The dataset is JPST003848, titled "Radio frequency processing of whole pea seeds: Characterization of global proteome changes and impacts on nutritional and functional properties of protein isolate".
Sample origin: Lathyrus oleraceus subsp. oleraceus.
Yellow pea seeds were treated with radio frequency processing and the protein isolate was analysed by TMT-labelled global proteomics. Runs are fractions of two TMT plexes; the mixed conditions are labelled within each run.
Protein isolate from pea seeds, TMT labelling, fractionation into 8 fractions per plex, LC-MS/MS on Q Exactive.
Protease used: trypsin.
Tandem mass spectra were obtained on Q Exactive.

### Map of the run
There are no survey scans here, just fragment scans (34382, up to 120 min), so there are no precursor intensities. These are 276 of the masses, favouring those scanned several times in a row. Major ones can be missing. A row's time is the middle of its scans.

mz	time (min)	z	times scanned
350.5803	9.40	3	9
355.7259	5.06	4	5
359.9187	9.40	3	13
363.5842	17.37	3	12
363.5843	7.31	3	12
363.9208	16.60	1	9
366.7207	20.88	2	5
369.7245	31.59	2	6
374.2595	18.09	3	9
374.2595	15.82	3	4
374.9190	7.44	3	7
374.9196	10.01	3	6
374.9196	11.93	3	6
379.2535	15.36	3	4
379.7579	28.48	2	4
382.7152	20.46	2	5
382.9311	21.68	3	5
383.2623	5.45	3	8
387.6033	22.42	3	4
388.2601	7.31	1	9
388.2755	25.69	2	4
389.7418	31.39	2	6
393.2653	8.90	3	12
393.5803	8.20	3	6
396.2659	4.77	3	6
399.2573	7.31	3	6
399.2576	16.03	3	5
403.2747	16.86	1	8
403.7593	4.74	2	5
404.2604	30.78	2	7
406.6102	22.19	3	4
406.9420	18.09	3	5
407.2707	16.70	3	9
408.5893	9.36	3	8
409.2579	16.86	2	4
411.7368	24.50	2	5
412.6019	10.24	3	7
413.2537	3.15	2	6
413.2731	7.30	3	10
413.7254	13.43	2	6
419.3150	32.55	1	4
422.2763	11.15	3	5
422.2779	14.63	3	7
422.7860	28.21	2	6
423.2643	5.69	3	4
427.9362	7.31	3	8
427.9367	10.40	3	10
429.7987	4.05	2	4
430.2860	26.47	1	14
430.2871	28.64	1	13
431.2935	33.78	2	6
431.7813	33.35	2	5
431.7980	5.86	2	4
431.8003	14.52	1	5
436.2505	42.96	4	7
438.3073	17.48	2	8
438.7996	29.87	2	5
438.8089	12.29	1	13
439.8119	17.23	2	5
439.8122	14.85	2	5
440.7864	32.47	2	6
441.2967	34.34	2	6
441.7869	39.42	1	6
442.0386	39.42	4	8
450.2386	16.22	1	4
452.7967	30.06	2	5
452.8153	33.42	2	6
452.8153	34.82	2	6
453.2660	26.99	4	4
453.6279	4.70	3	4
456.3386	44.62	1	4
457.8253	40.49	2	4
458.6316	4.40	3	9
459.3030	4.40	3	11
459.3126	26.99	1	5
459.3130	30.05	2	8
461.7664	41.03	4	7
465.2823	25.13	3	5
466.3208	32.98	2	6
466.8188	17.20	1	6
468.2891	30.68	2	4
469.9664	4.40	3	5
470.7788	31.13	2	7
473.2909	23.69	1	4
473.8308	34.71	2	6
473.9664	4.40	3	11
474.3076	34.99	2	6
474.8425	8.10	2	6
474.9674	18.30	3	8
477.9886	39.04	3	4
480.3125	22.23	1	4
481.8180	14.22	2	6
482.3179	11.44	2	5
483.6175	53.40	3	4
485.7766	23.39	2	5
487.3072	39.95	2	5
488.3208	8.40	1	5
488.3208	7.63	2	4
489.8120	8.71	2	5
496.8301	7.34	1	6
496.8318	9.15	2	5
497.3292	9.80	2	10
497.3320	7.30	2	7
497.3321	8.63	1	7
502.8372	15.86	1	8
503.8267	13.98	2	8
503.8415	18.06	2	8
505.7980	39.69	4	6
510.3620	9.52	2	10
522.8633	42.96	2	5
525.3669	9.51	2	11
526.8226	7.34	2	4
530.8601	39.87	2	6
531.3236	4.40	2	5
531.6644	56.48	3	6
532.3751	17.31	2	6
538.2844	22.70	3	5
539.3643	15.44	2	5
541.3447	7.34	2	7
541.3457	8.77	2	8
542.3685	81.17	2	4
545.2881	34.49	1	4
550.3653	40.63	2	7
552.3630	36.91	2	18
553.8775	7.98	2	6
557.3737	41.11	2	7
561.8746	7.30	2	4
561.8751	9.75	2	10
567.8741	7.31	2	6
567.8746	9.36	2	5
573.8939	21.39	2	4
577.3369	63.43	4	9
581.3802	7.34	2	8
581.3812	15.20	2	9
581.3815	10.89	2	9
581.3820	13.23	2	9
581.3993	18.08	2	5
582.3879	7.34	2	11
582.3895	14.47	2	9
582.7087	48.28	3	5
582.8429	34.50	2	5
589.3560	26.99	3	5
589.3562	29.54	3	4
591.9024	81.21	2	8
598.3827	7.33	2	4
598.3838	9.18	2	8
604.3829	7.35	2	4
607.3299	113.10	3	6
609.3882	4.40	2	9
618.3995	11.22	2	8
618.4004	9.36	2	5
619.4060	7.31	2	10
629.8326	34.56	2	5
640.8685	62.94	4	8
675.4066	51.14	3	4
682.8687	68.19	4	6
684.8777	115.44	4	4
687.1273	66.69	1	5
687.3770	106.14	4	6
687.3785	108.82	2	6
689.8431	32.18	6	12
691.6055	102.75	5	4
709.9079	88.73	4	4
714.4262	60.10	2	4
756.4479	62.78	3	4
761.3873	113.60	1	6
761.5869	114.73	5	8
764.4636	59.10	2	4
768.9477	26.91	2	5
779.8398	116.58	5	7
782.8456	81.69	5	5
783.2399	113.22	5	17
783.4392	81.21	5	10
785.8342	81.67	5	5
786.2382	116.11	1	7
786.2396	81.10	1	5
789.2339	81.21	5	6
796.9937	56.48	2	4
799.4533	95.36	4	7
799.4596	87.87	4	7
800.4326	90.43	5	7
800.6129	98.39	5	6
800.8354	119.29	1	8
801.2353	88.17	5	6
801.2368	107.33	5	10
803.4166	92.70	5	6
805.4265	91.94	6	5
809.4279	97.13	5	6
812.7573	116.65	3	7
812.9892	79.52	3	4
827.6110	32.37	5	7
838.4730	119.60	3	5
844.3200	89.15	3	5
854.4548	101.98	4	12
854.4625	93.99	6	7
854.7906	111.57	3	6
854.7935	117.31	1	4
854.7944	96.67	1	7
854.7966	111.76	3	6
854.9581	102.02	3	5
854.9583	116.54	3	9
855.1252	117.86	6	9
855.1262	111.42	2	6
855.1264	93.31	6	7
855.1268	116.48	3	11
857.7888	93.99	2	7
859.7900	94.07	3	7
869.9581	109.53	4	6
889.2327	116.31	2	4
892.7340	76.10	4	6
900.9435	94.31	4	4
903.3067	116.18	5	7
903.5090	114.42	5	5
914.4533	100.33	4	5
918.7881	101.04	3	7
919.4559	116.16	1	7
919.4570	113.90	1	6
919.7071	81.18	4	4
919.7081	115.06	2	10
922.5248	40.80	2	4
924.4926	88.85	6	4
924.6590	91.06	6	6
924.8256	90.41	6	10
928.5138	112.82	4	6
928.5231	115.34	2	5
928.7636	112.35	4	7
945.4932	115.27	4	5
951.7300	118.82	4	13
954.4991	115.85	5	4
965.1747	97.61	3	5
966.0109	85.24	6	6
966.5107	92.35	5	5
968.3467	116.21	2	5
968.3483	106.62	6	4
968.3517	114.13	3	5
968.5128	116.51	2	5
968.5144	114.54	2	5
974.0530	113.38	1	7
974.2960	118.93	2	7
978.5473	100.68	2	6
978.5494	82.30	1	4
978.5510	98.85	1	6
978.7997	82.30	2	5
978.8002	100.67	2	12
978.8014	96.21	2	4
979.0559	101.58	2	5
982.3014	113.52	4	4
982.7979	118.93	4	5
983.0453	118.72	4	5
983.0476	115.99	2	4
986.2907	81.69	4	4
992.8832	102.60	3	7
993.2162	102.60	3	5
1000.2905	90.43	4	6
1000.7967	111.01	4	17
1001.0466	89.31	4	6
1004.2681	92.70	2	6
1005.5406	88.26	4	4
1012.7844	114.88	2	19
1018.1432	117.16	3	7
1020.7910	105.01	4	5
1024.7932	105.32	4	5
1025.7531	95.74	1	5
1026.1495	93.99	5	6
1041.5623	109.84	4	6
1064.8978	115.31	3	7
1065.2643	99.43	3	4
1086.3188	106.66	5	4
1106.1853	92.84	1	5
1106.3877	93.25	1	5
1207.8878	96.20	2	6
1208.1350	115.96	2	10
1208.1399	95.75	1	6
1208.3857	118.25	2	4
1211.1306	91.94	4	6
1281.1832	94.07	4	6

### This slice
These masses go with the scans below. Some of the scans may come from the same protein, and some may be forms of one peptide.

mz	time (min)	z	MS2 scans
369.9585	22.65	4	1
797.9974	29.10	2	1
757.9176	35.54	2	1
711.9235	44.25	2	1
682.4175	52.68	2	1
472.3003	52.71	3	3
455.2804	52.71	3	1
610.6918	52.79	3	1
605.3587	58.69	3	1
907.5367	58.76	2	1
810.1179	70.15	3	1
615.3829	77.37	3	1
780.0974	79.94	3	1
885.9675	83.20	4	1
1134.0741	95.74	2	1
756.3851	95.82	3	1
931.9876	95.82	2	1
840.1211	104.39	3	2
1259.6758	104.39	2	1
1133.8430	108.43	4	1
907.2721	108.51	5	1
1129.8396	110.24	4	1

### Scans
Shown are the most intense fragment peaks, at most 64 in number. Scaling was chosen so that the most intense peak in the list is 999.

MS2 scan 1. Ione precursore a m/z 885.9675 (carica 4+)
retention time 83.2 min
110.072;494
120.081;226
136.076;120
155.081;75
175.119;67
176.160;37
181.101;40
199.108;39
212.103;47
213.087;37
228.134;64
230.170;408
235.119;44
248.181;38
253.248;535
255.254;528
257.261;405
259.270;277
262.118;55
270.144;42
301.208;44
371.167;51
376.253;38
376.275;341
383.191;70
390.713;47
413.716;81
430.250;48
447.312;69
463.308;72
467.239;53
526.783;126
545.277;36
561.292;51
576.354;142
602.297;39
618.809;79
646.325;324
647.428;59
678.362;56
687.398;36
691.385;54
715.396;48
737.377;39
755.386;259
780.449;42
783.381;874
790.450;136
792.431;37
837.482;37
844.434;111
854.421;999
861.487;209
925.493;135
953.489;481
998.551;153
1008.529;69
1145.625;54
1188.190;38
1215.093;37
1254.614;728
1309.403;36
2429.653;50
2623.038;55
What each peak is: 376.28 y1, 447.31 y2, 576.35 y3, 691.39 y4, 790.45 y5, 861.49 y6, 998.55 y7, 1145.63 y8, 545.28 b3, 646.33 b4, 783.38 b5, 854.42 b6, 953.49 b7, 526.78 b8++, 1254.61 b10, 383.19 b5-H2O++, 561.29 b9-H2O++, 618.81 b10-H2O++, 755.39 a5, 925.49 a7, 199.11 PT internal, 228.13 IN internal, 262.12 NF internal, 270.14 PTA internal, 110.07 imm(H), 120.08 imm(F), 230.17 intact tag
Rank 1: (+229.16)-EEGTHAVVSDLINFLNASPTAFHAVDEAK(+229.16)
Conf.: 0.99
Alternative assignments: n/a
Source protein: Aspartyl aminopeptidase (KIW84_054054, A0A9D4WUR9)

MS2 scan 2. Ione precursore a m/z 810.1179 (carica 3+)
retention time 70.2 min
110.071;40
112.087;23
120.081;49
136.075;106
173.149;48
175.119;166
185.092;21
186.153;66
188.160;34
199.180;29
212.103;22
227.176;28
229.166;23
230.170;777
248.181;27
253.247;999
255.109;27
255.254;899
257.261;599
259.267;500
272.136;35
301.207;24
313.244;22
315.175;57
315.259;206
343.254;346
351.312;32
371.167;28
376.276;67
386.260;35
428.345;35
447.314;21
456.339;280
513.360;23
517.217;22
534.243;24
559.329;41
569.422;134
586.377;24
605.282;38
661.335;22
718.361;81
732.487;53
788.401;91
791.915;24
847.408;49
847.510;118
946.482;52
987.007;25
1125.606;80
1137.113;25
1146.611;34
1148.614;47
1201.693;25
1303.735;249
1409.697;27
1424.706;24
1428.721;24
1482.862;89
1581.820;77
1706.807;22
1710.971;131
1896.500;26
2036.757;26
What each peak is: 175.12 y1, 534.24 y4, 605.28 y5, 718.36 y6, 847.41 y7, 946.48 y8, 1303.74 y9, 1581.82 y11, 987.01 y14++, 343.25 b1, 456.34 b2, 569.42 b3, 732.49 b4, 847.51 b5, 1125.61 b7, 1482.86 b8, 1710.97 b10, 272.14 y2-NH3, 517.22 y4-NH3, 315.26 a1, 428.35 a2, 586.38 K(+229.16)VE internal, 112.09 imm(R-NH3), 136.08 imm(Y), 230.17 intact tag
Rank 1: (+229.16)-LLLYDYDK(+229.16)VELANMNR
Conf.: 0.99
Alternative assignments: n/a
Source protein: Ubiquitin-like modifier-activating enzyme 5 (KIW84_051696, A0A9D5ADZ1)

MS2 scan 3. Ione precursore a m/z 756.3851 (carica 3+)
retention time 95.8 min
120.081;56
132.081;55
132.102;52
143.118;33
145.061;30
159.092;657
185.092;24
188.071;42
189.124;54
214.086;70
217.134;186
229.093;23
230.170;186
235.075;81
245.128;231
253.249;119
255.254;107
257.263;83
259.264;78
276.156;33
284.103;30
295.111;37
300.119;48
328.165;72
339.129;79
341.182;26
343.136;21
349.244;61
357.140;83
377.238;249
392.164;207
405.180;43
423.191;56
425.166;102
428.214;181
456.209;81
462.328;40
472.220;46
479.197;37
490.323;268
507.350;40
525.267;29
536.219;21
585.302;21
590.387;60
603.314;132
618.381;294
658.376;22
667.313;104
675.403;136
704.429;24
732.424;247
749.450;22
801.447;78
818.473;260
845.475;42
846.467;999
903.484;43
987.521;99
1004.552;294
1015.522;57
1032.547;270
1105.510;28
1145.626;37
What each peak is: 132.10 y1, 189.12 y2, 276.16 y3, 423.19 y4, 667.31 y6, 377.24 b1, 490.32 b2, 618.38 b3, 675.40 b4, 732.42 b5, 846.47 b6, 1032.55 b7, 1145.63 b8, 405.18 y4-H2O, 603.31 y6-CH4SO, 658.38 b4-NH3, 1015.52 b7-NH3, 349.24 a1, 462.33 a2, 590.39 a3, 704.43 a5, 818.47 a6, 1004.55 a7, 145.06 SG internal, 217.13 PF-CO internal, 229.09 GGN internal, 235.08 M(+15.99)S internal, 245.13 PF internal, 295.11 FM(+15.99) internal, 300.12 PDS internal, 341.18 SGVP internal, 357.14 PDSG internal, 392.16 PFM(+15.99) internal, 456.21 PDSGV internal, 479.20 PFM(+15.99)S internal, 536.22 PFM(+15.99)SG internal, 120.08 imm(F), 159.09 imm(W), 230.17 intact tag
Rank 1: (+229.16)-FLQGGNWIPDSGVPFM(+15.99)SGI
Conf.: 0.99
Alternative assignments: n/a
Source protein: Pectinesterase (KIW84_076417, A0A9D4VWF3)

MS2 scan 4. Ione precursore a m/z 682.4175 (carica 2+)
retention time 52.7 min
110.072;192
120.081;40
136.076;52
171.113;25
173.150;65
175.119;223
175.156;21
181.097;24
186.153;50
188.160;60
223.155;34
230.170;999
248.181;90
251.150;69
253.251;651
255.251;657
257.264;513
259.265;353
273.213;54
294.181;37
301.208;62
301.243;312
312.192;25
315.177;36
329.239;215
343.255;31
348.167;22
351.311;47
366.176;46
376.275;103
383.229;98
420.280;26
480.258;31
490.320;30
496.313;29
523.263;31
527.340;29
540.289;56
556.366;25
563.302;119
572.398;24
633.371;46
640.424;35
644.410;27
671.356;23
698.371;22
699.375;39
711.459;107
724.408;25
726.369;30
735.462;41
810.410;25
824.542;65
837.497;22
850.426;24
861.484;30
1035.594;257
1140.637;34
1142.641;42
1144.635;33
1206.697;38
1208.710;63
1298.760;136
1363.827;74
What each peak is: 175.12 y1, 540.29 y4, 724.41 y6, 837.50 y7, 1035.59 y9, 329.24 b1, 527.34 b3, 640.42 b4, 711.46 b5, 824.54 b6, 523.26 y4-NH3, 301.24 a1, 1363.83 precursor, 294.18 PTL-H2O internal, 312.19 PTL internal, 366.18 HLD internal, 383.23 PTLA internal, 496.31 PTLAI internal, 633.37 PTLAIH internal, 110.07 imm(H), 230.17 intact tag
Rank 1: (+229.16)-VPTLAIHLDR
Conf.: 0.99
Alternative assignments: n/a
Source protein: Aspartyl aminopeptidase (KIW84_054054, A0A9D4WUR9)

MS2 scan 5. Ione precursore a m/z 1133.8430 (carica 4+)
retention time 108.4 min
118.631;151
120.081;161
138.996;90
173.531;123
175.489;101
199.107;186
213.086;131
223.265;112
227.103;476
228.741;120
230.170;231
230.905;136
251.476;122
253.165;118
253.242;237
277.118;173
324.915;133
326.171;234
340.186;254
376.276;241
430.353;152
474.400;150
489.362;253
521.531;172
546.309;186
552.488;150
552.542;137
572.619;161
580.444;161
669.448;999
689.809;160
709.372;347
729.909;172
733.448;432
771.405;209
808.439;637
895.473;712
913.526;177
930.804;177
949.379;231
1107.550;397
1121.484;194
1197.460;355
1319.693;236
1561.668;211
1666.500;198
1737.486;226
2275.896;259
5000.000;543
What each peak is: 376.28 y1, 489.36 y2, 733.45 y4, 546.31 b4, 709.37 b5, 808.44 b6, 895.47 b7, 1107.55 b9, 1319.69 b11, 669.45 y4-CH4SO, 326.17 PDL internal, 340.19 PEL internal, 120.08 imm(F), 230.17 intact tag
Rank 1: (+229.16)-AGTSYVSPDLVNVQSFFESVIVPELQSQDVNGYPM(+15.99)LK(+229.16)
Conf.: 0.90
Alternative assignments: n/a
Source protein: Importin N-terminal domain-containing protein (KIW84_045479, A0A9D4XN97)

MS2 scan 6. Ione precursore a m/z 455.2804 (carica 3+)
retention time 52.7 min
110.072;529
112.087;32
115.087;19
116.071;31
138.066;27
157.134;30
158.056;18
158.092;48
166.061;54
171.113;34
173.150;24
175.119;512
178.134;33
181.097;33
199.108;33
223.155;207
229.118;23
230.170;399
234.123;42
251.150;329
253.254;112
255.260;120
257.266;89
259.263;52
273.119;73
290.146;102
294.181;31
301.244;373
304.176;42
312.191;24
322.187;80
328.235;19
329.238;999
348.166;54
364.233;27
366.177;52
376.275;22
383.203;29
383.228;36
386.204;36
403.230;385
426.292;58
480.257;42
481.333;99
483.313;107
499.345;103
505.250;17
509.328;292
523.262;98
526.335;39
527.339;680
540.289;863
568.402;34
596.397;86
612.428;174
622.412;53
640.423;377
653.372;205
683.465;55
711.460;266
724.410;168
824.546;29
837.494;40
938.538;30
The same neutral mass as scan 4, in a different charge state and at about the same time. Shared peaks include that scan's b3, b4, b5, b6, y1, y4, y6 and y7.
What each peak is: 175.12 y1, 290.15 y2, 403.23 y3, 540.29 y4, 653.37 y5, 724.41 y6, 837.49 y7, 938.54 y8, 329.24 b1, 426.29 b2, 527.34 b3, 640.42 b4, 711.46 b5, 824.55 b6, 158.09 y1-NH3, 273.12 y2-NH3, 386.20 y3-NH3, 523.26 y4-NH3, 509.33 b3-H2O, 622.41 b4-H2O, 301.24 a1, 499.35 a3, 612.43 a4, 683.47 a5, 171.11 PT-CO internal, 181.10 PT-H2O internal, 199.11 PT internal, 223.16 IH-CO internal, 229.12 LD internal, 251.15 IH internal, 294.18 PTL-H2O internal, 312.19 PTL internal, 322.19 AIH internal, 364.23 IHL internal, 366.18 HLD internal, 383.23 PTLA internal, 110.07 imm(H), 112.09 imm(R-NH3), 230.17 intact tag
Rank 1: (+229.16)-VPTLAIHLDR
Conf.: 0.99
Alternative assignments: n/a
Source protein: Aspartyl aminopeptidase (KIW84_054054, A0A9D4WUR9)

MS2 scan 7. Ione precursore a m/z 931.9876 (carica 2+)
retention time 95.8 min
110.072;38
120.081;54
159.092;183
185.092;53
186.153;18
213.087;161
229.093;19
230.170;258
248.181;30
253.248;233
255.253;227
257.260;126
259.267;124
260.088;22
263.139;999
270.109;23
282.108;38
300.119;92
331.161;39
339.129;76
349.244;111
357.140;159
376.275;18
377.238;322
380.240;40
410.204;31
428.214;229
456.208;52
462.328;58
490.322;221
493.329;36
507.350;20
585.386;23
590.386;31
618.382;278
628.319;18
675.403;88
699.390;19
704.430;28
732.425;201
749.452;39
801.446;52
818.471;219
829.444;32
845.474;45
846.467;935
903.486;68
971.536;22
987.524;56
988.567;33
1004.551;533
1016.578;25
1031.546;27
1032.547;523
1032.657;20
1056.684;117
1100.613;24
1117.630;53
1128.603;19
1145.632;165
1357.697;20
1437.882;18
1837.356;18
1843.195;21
Compared with scan 3, the neutral mass is about 404.17 Da lighter. Recurring here: that scan's b1, b2, b3, b4, b5, b6, b7 and b8. Moved by the same mass: that scan's y6 to 263.14 (y2 here).
What each peak is: 263.14 y2, 377.24 b1, 490.32 b2, 618.38 b3, 675.40 b4, 732.43 b5, 846.47 b6, 1032.55 b7, 1145.63 b8, 829.44 b6-NH3, 1128.60 b8-NH3, 349.24 a1, 462.33 a2, 590.39 a3, 704.43 a5, 818.47 a6, 1004.55 a7, 1117.63 a8, 185.09 PD-CO internal, 213.09 PD internal, 229.09 GGN internal, 260.09 DSG internal, 282.11 PDS-H2O internal, 300.12 PDS internal, 357.14 PDSG internal, 456.21 PDSGV internal, 120.08 imm(F), 159.09 imm(W), 230.17 intact tag
Rank 1: (+229.16)-FLQGGNWIPDSGVPF
Conf.: 0.99
Alternative assignments: n/a
Source protein: Pectinesterase (KIW84_076417, A0A9D4VWF3)

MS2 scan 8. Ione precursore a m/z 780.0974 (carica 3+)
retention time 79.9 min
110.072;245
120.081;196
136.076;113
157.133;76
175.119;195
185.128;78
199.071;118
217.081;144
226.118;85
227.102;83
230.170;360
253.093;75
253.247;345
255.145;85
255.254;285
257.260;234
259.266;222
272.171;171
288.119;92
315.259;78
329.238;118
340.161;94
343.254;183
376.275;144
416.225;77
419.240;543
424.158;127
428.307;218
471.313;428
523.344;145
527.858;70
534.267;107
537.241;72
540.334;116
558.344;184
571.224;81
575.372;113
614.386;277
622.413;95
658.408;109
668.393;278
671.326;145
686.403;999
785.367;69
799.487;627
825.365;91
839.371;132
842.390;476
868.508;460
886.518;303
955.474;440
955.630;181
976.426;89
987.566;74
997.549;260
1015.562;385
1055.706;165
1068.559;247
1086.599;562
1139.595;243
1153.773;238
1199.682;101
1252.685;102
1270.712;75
What each peak is: 175.12 y1, 272.17 y2, 419.24 y3, 534.27 y4, 671.33 y5, 785.37 y6, 842.39 y7, 955.47 y8, 1068.56 y9, 1139.60 y10, 1252.69 y11, 343.25 b1, 471.31 b2, 558.34 b3, 686.40 b4, 799.49 b5, 886.52 b6, 1015.56 b7, 1086.60 b8, 1199.68 b9, 1270.71 b10, 255.15 y2-NH3, 825.37 y7-NH3, 540.33 b3-H2O, 668.39 b4-H2O, 868.51 b6-H2O, 997.55 b7-H2O, 315.26 a1, 658.41 a4, 987.57 a7, 157.13 AL-CO internal, 185.13 AL internal, 199.07 SE-H2O internal, 217.08 SE internal, 253.09 HD internal, 288.12 SEA internal, 424.16 GNHD internal, 110.07 imm(H), 120.08 imm(F), 230.17 intact tag
Rank 1: (+229.16)-IQSQLSEALAIIGNHDFPR
Conf.: 0.99
Alternative assignments: n/a
Source protein: Importin N-terminal domain-containing protein (KIW84_045479, A0A9D4XN97)

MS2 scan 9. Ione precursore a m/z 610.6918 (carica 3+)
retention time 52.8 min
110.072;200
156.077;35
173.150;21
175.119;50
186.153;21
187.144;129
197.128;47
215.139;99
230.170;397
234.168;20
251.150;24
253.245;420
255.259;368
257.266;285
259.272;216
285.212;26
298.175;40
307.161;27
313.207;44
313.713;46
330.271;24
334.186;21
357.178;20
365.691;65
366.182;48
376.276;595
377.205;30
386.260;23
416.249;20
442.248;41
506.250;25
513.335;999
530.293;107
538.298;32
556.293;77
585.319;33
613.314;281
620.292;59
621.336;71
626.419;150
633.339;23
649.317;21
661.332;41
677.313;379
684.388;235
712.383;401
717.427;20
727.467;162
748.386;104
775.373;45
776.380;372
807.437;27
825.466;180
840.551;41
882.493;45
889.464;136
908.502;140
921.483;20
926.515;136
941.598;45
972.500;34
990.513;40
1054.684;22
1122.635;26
What each peak is: 376.28 y1, 513.34 y2, 626.42 y3, 313.71 y3++, 727.47 y4, 840.55 y5, 941.60 y6, 1054.68 y7, 377.21 b1, 506.25 b2, 620.29 b3, 677.31 b4, 776.38 b5, 889.46 b6, 990.51 b7, 442.25 b2-CH4SO, 556.29 b3-CH4SO, 613.31 b4-CH4SO, 712.38 b5-CH4SO, 825.47 b6-CH4SO, 926.52 b7-CH4SO, 972.50 b7-H2O, 649.32 a4, 748.39 a5, 187.14 LT-CO internal, 197.13 LT-H2O internal, 215.14 LT internal, 251.15 LH internal, 110.07 imm(H), 230.17 intact tag
Rank 1: (+229.16)-M(+15.99)ENGVLTLTLHK(+229.16)
Conf.: 0.99
Alternative assignments: n/a
Source protein: 22.7 kDa class IV heat shock protein (HSP22.7, P19244)

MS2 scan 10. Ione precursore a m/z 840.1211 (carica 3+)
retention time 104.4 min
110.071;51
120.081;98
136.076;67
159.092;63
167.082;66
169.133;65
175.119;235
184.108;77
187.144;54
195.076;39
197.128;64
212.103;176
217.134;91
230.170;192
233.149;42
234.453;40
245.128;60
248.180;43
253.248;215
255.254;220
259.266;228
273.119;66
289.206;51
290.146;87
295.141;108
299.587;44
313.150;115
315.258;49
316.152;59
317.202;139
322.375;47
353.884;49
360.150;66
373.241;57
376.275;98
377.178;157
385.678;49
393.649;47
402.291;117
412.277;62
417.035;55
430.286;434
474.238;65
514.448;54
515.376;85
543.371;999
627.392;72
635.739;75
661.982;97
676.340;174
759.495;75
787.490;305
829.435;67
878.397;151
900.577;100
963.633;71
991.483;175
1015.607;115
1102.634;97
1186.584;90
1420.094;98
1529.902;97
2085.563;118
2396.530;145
What each peak is: 175.12 y1, 290.15 y2, 377.18 y3, 676.34 y5, 878.40 y7, 991.48 y8, 317.20 b1, 430.29 b2, 543.37 b3, 787.49 b5, 900.58 b6, 1015.61 b7, 1102.63 b8, 273.12 y2-NH3, 360.15 y3-NH3, 412.28 b2-H2O, 289.21 a1, 402.29 a2, 515.38 a3, 759.50 a5, 184.11 PN-CO internal, 212.10 PN internal, 217.13 PF-CO internal, 245.13 PF internal, 295.14 PNT-H2O internal, 313.15 PNT internal, 316.15 IDS internal, 120.08 imm(F), 159.09 imm(W), 230.17 intact tag
Rank 1: (+229.16)-SLLPFIDSPNTLLSDLWSDR
Conf.: 0.99
Alternative assignments: n/a
Source protein: 22.7 kDa class IV heat shock protein (HSP22.7, P19244)

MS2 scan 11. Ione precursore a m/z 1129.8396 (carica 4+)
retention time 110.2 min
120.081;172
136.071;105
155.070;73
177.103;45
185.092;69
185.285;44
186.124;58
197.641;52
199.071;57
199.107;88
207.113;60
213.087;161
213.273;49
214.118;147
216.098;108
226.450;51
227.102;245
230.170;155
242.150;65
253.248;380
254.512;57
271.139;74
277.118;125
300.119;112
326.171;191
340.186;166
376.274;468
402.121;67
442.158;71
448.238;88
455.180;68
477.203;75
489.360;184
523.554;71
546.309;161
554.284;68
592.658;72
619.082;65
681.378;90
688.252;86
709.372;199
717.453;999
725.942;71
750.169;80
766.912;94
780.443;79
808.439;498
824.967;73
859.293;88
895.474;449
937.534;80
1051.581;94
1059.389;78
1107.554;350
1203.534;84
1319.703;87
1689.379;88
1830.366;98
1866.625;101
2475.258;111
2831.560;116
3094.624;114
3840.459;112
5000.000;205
Against scan 5, this peptide measures about 16.01 Da lighter. Shared peaks include scan 5's b4, b5, b6, b7, b9, b11, y1 and y2.
What each peak is: 376.27 y1, 489.36 y2, 717.45 y4, 937.53 y6, 1051.58 y7, 546.31 b4, 709.37 b5, 808.44 b6, 895.47 b7, 1107.55 b9, 1319.70 b11, 681.38 a5, 780.44 a6, 185.09 SP internal, 186.12 VN-CO internal, 199.11 PE-CO internal, 213.09 PD internal, 214.12 VN internal, 216.10 QS internal, 227.10 PE internal, 242.15 LQ internal, 271.14 VNG internal, 277.12 FE internal, 300.12 SPD internal, 326.17 PDL internal, 340.19 PEL internal, 120.08 imm(F), 230.17 intact tag
Rank 1: (+229.16)-AGTSYVSPDLVNVQSFFESVIVPELQSQDVNGYPMLK(+229.16)
Conf.: 0.90
Alternative assignments: n/a
Source protein: Importin N-terminal domain-containing protein (KIW84_045479, A0A9D4XN97)

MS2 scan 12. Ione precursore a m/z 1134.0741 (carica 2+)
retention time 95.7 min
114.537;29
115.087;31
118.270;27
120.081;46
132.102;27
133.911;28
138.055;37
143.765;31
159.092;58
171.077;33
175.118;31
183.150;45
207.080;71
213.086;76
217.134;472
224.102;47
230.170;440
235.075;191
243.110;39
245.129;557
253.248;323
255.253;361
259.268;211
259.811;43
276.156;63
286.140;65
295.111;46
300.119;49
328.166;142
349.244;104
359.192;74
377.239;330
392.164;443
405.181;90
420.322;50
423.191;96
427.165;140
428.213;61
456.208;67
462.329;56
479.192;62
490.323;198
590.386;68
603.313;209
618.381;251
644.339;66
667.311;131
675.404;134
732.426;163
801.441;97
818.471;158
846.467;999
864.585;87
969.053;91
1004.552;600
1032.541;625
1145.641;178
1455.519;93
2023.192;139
The same neutral mass as scan 3, in a different charge state and at about the same time. The peaks in common include scan 3's b5, b6, b7, b8, y1, y3, y4 and y6.
What each peak is: 132.10 y1, 276.16 y3, 423.19 y4, 667.31 y6, 377.24 b1, 490.32 b2, 618.38 b3, 675.40 b4, 732.43 b5, 846.47 b6, 1032.54 b7, 1145.64 b8, 359.19 y4-CH4SO, 405.18 y4-H2O, 603.31 y6-CH4SO, 349.24 a1, 462.33 a2, 590.39 a3, 818.47 a6, 1004.55 a7, 243.11 QGG internal, 300.12 PDS internal, 392.16 PFM(+15.99) internal, 456.21 PDSGV internal, 479.19 PFM(+15.99)S internal, 120.08 imm(F), 159.09 imm(W), 230.17 intact tag
Rank 1: (+229.16)-FLQGGNWIPDSGVPFM(+15.99)SGI
Conf.: 0.99
Alternative assignments: n/a
Source protein: Pectinesterase (KIW84_076417, A0A9D4VWF3)

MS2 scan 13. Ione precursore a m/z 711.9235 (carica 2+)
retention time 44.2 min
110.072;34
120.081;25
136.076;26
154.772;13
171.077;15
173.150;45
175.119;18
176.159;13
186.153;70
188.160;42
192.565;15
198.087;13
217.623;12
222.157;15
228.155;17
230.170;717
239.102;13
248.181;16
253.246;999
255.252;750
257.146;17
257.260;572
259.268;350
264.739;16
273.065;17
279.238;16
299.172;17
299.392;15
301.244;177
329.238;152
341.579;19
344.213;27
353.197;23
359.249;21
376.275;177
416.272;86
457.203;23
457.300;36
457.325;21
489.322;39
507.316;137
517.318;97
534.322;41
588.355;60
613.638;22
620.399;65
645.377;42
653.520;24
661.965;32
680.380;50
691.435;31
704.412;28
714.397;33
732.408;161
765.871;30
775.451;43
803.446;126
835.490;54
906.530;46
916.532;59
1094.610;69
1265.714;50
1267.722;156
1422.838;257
What each peak is: 376.28 y1, 507.32 y2, 620.40 y3, 691.44 y4, 835.49 y6, 906.53 y7, 1094.61 y9, 329.24 b1, 416.27 b2, 517.32 b3, 588.36 b4, 645.38 b5, 732.41 b6, 803.45 b7, 916.53 b8, 359.25 y1-NH3, 714.40 b6-H2O, 301.24 a1, 489.32 a3, 704.41 a6, 775.45 a7, 1422.84 precursor, 230.17 intact tag
Rank 1: (+229.16)-VSTAGSAIMK(+229.16)
Conf.: 0.99
Alternative assignments: n/a
Source protein: RRM domain-containing protein (KIW84_043583, A0A9D4XFN8)

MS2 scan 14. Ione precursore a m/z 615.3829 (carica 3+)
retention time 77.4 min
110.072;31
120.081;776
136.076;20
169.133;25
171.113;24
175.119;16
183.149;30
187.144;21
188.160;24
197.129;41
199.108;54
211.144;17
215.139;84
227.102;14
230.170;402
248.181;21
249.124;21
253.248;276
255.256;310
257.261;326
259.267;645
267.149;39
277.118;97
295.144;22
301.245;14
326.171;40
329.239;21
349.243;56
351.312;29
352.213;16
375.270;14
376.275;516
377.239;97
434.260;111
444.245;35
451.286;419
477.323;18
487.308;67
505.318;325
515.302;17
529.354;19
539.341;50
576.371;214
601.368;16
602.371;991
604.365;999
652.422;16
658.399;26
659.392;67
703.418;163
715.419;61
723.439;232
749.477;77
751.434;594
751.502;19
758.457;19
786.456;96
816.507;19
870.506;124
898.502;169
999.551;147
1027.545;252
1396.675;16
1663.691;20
What each peak is: 376.28 y1, 539.34 y2, 652.42 y3, 749.48 y4, 758.46 y12++, 329.24 b1, 529.35 b3, 658.40 b4, 715.42 b5, 786.46 b6, 301.25 a1, 136.08 imm(Y), 230.17 intact tag
Rank 1: (+229.16)-VSLEGALPVPLYK(+229.16)
Conf.: 0.90
Alternative assignments: n/a
Source protein: Uncharacterized protein (KIW84_030416, A0A9D5AZ94)

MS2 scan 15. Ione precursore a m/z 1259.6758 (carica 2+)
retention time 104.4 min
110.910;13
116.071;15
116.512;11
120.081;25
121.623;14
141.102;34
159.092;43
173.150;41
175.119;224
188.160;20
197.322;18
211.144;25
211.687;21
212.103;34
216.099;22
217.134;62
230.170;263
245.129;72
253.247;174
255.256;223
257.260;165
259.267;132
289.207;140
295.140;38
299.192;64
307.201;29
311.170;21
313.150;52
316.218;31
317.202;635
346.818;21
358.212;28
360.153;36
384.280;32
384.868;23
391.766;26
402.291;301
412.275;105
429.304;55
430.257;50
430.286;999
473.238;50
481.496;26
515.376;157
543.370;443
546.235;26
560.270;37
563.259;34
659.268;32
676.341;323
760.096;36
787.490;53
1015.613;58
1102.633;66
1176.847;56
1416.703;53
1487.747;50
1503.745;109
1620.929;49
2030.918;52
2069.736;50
Same neutral mass as scan 10, in a different charge state and at about the same time. The peaks in common include that scan's b1, b2, b3, b5, b8, y1 and y5.
What each peak is: 175.12 y1, 563.26 y4, 676.34 y5, 1416.70 y12, 1503.75 y13, 317.20 b1, 430.29 b2, 543.37 b3, 787.49 b5, 1102.63 b8, 360.15 y3-NH3, 546.24 y4-NH3, 412.28 b2-H2O, 289.21 a1, 402.29 a2, 515.38 a3, 211.14 LP internal, 212.10 PN internal, 216.10 NT internal, 217.13 PF-CO internal, 245.13 PF internal, 295.14 PNT-H2O internal, 313.15 PNT internal, 358.21 LPF internal, 473.24 PFID internal, 560.27 PFIDS internal, 120.08 imm(F), 159.09 imm(W), 230.17 intact tag
Rank 1: (+229.16)-SLLPFIDSPNTLLSDLWSDR
Conf.: 0.90
Alternative assignments: n/a
Source protein: 22.7 kDa class IV heat shock protein (HSP22.7, P19244)

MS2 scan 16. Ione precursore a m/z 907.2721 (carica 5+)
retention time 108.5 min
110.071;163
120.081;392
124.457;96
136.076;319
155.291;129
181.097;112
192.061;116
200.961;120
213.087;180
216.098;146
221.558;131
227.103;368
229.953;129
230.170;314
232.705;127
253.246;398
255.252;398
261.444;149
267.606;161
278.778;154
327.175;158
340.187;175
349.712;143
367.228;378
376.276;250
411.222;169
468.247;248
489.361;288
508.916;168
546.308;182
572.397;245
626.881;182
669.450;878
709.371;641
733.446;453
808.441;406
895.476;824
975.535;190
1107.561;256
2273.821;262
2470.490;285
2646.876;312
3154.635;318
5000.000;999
The same neutral mass as scan 5, at another charge and at about the same time. The peaks in common include that scan's b4, b5, b6, b7, b9, y1, y2 and y4.
What each peak is: 376.28 y1, 489.36 y2, 733.45 y4, 367.23 y4++, 546.31 b4, 709.37 b5, 808.44 b6, 895.48 b7, 1107.56 b9, 572.40 y3-CH4SO, 669.45 y4-CH4SO, 340.19 PEL internal, 468.25 PELQ internal, 120.08 imm(F), 136.08 imm(Y), 230.17 intact tag
Rank 1: (+229.16)-AGTSYVSPDLVNVQSFFESVIVPELQSQDVNGYPM(+15.99)LK(+229.16)
Conf.: 0.60
Alternative assignments: n/a
Source protein: Importin N-terminal domain-containing protein (KIW84_045479, A0A9D4XN97), if the peptide is right

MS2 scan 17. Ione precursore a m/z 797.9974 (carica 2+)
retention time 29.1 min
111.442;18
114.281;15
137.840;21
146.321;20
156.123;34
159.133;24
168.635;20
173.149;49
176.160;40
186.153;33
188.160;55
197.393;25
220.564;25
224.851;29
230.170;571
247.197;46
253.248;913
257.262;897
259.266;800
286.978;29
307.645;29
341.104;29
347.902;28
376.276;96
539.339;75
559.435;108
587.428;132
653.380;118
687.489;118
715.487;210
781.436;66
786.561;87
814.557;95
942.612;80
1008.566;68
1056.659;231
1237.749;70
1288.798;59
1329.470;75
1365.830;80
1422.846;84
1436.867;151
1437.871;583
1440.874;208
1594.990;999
What each peak is: 376.28 y1, 539.34 y2, 781.44 y5, 1008.57 y7, 587.43 b1, 814.56 b3, 1056.66 b6, 559.44 a1, 786.56 a3, 1594.99 precursor, 230.17 intact tag
Rank 1: (+229.16)-K(+229.16)LNANGYK(+229.16)
Conf.: 0.30
Alternative assignments: (+229.16)-K(+229.16)LNAGNYK(+229.16) [0.25]
Source protein: Serine aminopeptidase S33 domain-containing protein (KIW84_010727, A0A9D5BBR5), if the peptide is right

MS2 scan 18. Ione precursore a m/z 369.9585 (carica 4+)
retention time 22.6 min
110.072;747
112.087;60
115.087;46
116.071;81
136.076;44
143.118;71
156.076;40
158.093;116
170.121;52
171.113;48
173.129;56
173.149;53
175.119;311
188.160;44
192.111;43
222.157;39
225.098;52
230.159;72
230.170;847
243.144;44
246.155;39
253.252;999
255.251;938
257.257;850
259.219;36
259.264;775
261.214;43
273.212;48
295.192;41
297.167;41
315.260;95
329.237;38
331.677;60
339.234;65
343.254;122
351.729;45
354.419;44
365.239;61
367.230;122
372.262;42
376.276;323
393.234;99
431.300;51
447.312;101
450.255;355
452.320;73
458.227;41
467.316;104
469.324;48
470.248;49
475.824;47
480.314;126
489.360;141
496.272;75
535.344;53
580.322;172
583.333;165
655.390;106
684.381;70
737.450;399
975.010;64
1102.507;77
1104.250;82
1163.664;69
What each peak is: 175.12 y1, 246.16 y2, 192.11 y3++, 470.25 y4, 583.33 y5, 684.38 y6, 367.23 b1, 496.27 b2, 297.17 b3++, 158.09 y1-NH3, 331.68 b4-H2O++, 339.23 a1, 110.07 imm(H), 112.09 imm(R-NH3), 230.17 intact tag
Rank 1: (+229.16)-HEPSITLSHAR
Conf.: 0.99
Alternative assignments: n/a
Source protein: 22.7 kDa class IV heat shock protein (HSP22.7, P19244)

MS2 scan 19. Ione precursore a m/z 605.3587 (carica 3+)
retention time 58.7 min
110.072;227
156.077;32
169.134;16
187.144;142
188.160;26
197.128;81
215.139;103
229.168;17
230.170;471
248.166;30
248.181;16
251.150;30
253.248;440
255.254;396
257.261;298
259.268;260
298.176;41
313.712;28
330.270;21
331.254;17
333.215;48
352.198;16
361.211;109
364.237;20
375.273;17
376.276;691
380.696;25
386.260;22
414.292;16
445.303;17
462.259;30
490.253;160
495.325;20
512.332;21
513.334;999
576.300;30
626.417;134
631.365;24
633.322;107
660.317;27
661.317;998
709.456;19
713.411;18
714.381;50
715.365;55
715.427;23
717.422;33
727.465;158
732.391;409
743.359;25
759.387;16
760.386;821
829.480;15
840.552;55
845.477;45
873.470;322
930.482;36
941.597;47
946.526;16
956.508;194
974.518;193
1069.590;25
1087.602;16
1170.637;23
Against scan 9, this peptide measures about 16.00 Da lighter. Recurring here: that scan's y1, y2, y3, y3++, y4, y5 and y6. Moved by the same mass: scan 9's b1 to 361.21, b2 to 490.25, b4 to 661.32, b5 to 760.39, b6 to 873.47.
What each peak is: 376.28 y1, 513.33 y2, 626.42 y3, 313.71 y3++, 727.47 y4, 364.24 y4++, 840.55 y5, 941.60 y6, 361.21 b1, 490.25 b2, 661.32 b4, 760.39 b5, 873.47 b6, 974.52 b7, 1087.60 b8, 495.33 y2-H2O, 709.46 y4-H2O, 743.36 b5-NH3, 956.51 b7-H2O, 1069.59 b8-H2O, 1170.64 b9-H2O, 333.22 a1, 462.26 a2, 576.30 a3, 633.32 a4, 732.39 a5, 845.48 a6, 946.53 a7, 187.14 LT-CO internal, 197.13 LT-H2O internal, 215.14 LT internal, 251.15 LH internal, 352.20 TLH internal, 110.07 imm(H), 230.17 intact tag
Rank 1: (+229.16)-MENGVLTLTLHK(+229.16)
Conf.: 0.99
Alternative assignments: n/a
Source protein: 22.7 kDa class IV heat shock protein (HSP22.7, P19244)

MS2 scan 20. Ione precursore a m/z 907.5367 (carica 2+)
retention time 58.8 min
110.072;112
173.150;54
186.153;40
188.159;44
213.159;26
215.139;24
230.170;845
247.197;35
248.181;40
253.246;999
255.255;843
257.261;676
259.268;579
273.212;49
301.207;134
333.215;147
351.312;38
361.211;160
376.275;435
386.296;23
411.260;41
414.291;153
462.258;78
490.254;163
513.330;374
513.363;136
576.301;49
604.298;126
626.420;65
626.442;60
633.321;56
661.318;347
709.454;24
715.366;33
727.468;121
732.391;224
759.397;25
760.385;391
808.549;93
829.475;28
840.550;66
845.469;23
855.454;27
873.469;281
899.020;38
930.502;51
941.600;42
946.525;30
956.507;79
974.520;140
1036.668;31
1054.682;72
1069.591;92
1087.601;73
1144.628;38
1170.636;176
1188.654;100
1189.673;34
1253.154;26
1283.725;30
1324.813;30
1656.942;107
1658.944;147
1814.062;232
Same neutral mass as scan 19, in a different charge state and at about the same time. The peaks in common include scan 19's b7, b8, y1, y2, y3, y4, y5 and y6.
What each peak is: 376.28 y1, 513.33 y2, 626.42 y3, 727.47 y4, 840.55 y5, 941.60 y6, 1054.68 y7, 1324.81 y10, 361.21 b1, 490.25 b2, 604.30 b3, 661.32 b4, 760.39 b5, 873.47 b6, 974.52 b7, 1087.60 b8, 1188.65 b9, 709.45 y4-H2O, 1036.67 y7-H2O, 855.45 b6-H2O, 956.51 b7-H2O, 1069.59 b8-H2O, 1170.64 b9-H2O, 1283.73 b10-H2O, 333.22 a1, 462.26 a2, 576.30 a3, 633.32 a4, 732.39 a5, 946.53 a7, 899.02 precursor-NH3++, 1814.06 precursor, 110.07 imm(H), 230.17 intact tag
Rank 1: (+229.16)-MENGVLTLTLHK(+229.16)
Conf.: 0.99
Alternative assignments: n/a
Source protein: 22.7 kDa class IV heat shock protein (HSP22.7, P19244)

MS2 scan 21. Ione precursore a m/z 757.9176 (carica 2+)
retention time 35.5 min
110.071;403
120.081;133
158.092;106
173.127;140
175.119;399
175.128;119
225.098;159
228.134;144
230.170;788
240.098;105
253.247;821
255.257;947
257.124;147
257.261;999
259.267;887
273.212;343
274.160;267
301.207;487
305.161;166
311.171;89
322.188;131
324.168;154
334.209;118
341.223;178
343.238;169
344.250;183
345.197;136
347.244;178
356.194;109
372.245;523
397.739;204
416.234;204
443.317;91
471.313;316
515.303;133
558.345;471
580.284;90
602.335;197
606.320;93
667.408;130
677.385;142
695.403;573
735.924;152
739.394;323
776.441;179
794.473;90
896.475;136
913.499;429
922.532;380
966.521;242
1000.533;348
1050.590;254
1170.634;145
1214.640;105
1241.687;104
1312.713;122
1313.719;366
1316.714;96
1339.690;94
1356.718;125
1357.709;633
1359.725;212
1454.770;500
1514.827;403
What each peak is: 175.12 y1, 322.19 y2, 1214.64 y9, 301.21 b1, 416.23 b2, 158.09 y1-NH3, 305.16 y2-NH3, 273.21 a1, 1514.83 precursor, 120.08 imm(F), 230.17 intact tag
Rank 1: (+229.16)-ADTIFRYPFR
Conf.: 0.45
Alternative assignments: n/a
Source protein: SHSP domain-containing protein (KIW84_021506, A0A9D5B9F5), if the peptide is right

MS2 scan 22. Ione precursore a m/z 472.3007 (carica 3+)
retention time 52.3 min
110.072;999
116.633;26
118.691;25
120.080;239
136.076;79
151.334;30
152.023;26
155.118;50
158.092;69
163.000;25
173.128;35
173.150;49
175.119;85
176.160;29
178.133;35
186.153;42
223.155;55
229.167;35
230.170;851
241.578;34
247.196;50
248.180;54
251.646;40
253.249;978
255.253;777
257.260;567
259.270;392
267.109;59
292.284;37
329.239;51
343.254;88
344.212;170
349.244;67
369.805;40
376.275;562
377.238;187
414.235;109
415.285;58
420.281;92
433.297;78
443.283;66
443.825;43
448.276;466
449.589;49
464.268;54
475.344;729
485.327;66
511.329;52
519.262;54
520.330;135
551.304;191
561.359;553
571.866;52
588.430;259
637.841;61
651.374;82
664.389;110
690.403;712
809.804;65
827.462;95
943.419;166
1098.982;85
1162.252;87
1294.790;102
What each peak is: 376.28 y1, 475.34 y2, 588.43 y3, 377.24 b1, 448.28 b2, 561.36 b3, 690.40 b4, 827.46 b5, 414.24 b5++, 349.24 a1, 420.28 a2, 267.11 EH internal, 110.07 imm(H), 120.08 imm(F), 230.17 intact tag
Rank 1: (+229.16)-FALEHIVK(+229.16)
Conf.: 0.99
Alternative assignments: n/a
Source protein: Regulatory-associated protein of TOR 1 (KIW84_034022, A0A9D4XYF4)

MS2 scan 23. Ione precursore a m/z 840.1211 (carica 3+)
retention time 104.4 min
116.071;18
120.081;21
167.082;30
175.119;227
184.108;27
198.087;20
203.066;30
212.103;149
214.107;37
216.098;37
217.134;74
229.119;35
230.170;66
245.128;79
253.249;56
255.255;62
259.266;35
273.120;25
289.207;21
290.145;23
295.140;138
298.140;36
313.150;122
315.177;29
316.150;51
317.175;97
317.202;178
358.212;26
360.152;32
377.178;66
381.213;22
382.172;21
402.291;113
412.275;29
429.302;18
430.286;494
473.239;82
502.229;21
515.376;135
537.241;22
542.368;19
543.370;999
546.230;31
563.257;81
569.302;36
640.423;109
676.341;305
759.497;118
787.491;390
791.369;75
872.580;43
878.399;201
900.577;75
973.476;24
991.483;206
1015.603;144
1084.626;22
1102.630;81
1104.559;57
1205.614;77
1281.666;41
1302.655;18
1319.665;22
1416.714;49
The same precursor as scan 10 and at about the same time. Recurring here: scan 10's b7, b8, y1, y2, y3, y5, y7 and y8.
What each peak is: 175.12 y1, 290.15 y2, 377.18 y3, 563.26 y4, 676.34 y5, 791.37 y6, 878.40 y7, 991.48 y8, 1104.56 y9, 1205.61 y10, 1319.67 y11, 1416.71 y12, 317.20 b1, 430.29 b2, 543.37 b3, 640.42 b4, 787.49 b5, 900.58 b6, 1015.60 b7, 1102.63 b8, 273.12 y2-NH3, 360.15 y3-NH3, 546.23 y4-NH3, 973.48 y8-H2O, 412.28 b2-H2O, 1084.63 b8-H2O, 289.21 a1, 402.29 a2, 515.38 a3, 759.50 a5, 872.58 a6, 184.11 PN-CO internal, 198.09 NT-H2O internal, 203.07 DS internal, 212.10 PN internal, 216.10 NT internal, 217.13 PF-CO internal, 229.12 ID internal, 245.13 PF internal, 295.14 PNT-H2O internal, 298.14 IDS-H2O internal, 313.15 PNT internal, 316.15 IDS internal, 358.21 LPF internal, 473.24 PFID internal, 502.23 SDLW internal, 120.08 imm(F), 230.17 intact tag
Rank 1: (+229.16)-SLLPFIDSPNTLLSDLWSDR
Conf.: 0.99
Alternative assignments: n/a
Source protein: 22.7 kDa class IV heat shock protein (HSP22.7, P19244)

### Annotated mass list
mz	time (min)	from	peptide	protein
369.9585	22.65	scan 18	(+229.16)-HEPSITLSHAR	HSP22.7
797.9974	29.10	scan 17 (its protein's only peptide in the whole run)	(+229.16)-K(+229.16)LNANGYK(+229.16) (only a guess)	Serine aminopeptidase S33 domain-containing protein (A0A9D5BBR5), if the peptide is right (rests on one peptide)
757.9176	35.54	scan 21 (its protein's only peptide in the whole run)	(+229.16)-ADTIFRYPFR (only a guess)	SHSP domain-containing protein (A0A9D5B9F5), if the peptide is right (rests on one peptide)
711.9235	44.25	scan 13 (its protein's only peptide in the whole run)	(+229.16)-VSTAGSAIMK(+229.16)	RRM domain-containing protein (A0A9D4XFN8) (rests on one peptide)
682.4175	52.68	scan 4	(+229.16)-VPTLAIHLDR	Aspartyl aminopeptidase (A0A9D4WUR9)
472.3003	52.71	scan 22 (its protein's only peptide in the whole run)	(+229.16)-FALEHIVK(+229.16)	Regulatory-associated protein of TOR 1 (A0A9D4XYF4) (rests on one peptide)
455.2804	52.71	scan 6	(+229.16)-VPTLAIHLDR	Aspartyl aminopeptidase (A0A9D4WUR9)
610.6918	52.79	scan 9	(+229.16)-M(+15.99)ENGVLTLTLHK(+229.16)	HSP22.7
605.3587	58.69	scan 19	(+229.16)-MENGVLTLTLHK(+229.16)	HSP22.7
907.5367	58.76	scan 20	(+229.16)-MENGVLTLTLHK(+229.16)	HSP22.7
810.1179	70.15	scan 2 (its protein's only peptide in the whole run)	(+229.16)-LLLYDYDK(+229.16)VELANMNR	Ubiquitin-like modifier-activating enzyme 5 (A0A9D5ADZ1) (rests on one peptide)
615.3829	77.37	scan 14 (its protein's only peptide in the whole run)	(+229.16)-VSLEGALPVPLYK(+229.16)	Uncharacterized protein (A0A9D5AZ94) (rests on one peptide)
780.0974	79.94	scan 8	(+229.16)-IQSQLSEALAIIGNHDFPR	Importin N-terminal domain-containing protein (A0A9D4XN97)
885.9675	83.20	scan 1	(+229.16)-EEGTHAVVSDLINFLNASPTAFHAVDEAK(+229.16)	Aspartyl aminopeptidase (A0A9D4WUR9)
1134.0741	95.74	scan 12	(+229.16)-FLQGGNWIPDSGVPFM(+15.99)SGI	Pectinesterase (A0A9D4VWF3)
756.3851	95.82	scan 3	(+229.16)-FLQGGNWIPDSGVPFM(+15.99)SGI	Pectinesterase (A0A9D4VWF3)
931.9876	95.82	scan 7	(+229.16)-FLQGGNWIPDSGVPF	Pectinesterase (A0A9D4VWF3)
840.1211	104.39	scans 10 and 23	(+229.16)-SLLPFIDSPNTLLSDLWSDR	HSP22.7
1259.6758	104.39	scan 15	(+229.16)-SLLPFIDSPNTLLSDLWSDR	HSP22.7
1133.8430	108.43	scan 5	(+229.16)-AGTSYVSPDLVNVQSFFESVIVPELQSQDVNGYPM(+15.99)LK(+229.16)	Importin N-terminal domain-containing protein (A0A9D4XN97)
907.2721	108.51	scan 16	(+229.16)-AGTSYVSPDLVNVQSFFESVIVPELQSQDVNGYPM(+15.99)LK(+229.16) (uncertain)	Importin N-terminal domain-containing protein (A0A9D4XN97), if the peptide is right
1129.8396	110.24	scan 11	(+229.16)-AGTSYVSPDLVNVQSFFESVIVPELQSQDVNGYPMLK(+229.16)	Importin N-terminal domain-containing protein (A0A9D4XN97)

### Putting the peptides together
- Scans 1, 4 and 6: 2 peptides of Aspartyl aminopeptidase (KIW84_054054, A0A9D4WUR9). These scans cover residues 4-32 and 159-168 of its 487 residues.
- Scans 3, 7 and 12: 2 peptides of Pectinesterase (KIW84_076417, A0A9D4VWF3). These scans cover residues 472-490 of its 490 residues.
- Scans 5, 8 and 11: 2 peptides of Importin N-terminal domain-containing protein (KIW84_045479, A0A9D4XN97). These scans cover residues 105-123 and 448-484 of its 970 residues. Scan 16 may belong here too.
- Scans 9, 10, 15, 18, 19, 20 and 23: 3 peptides of 22.7 kDa class IV heat shock protein (HSP22.7, P19244). These scans cover residues 29-48, 66-76 and 156-167 of its 197 residues.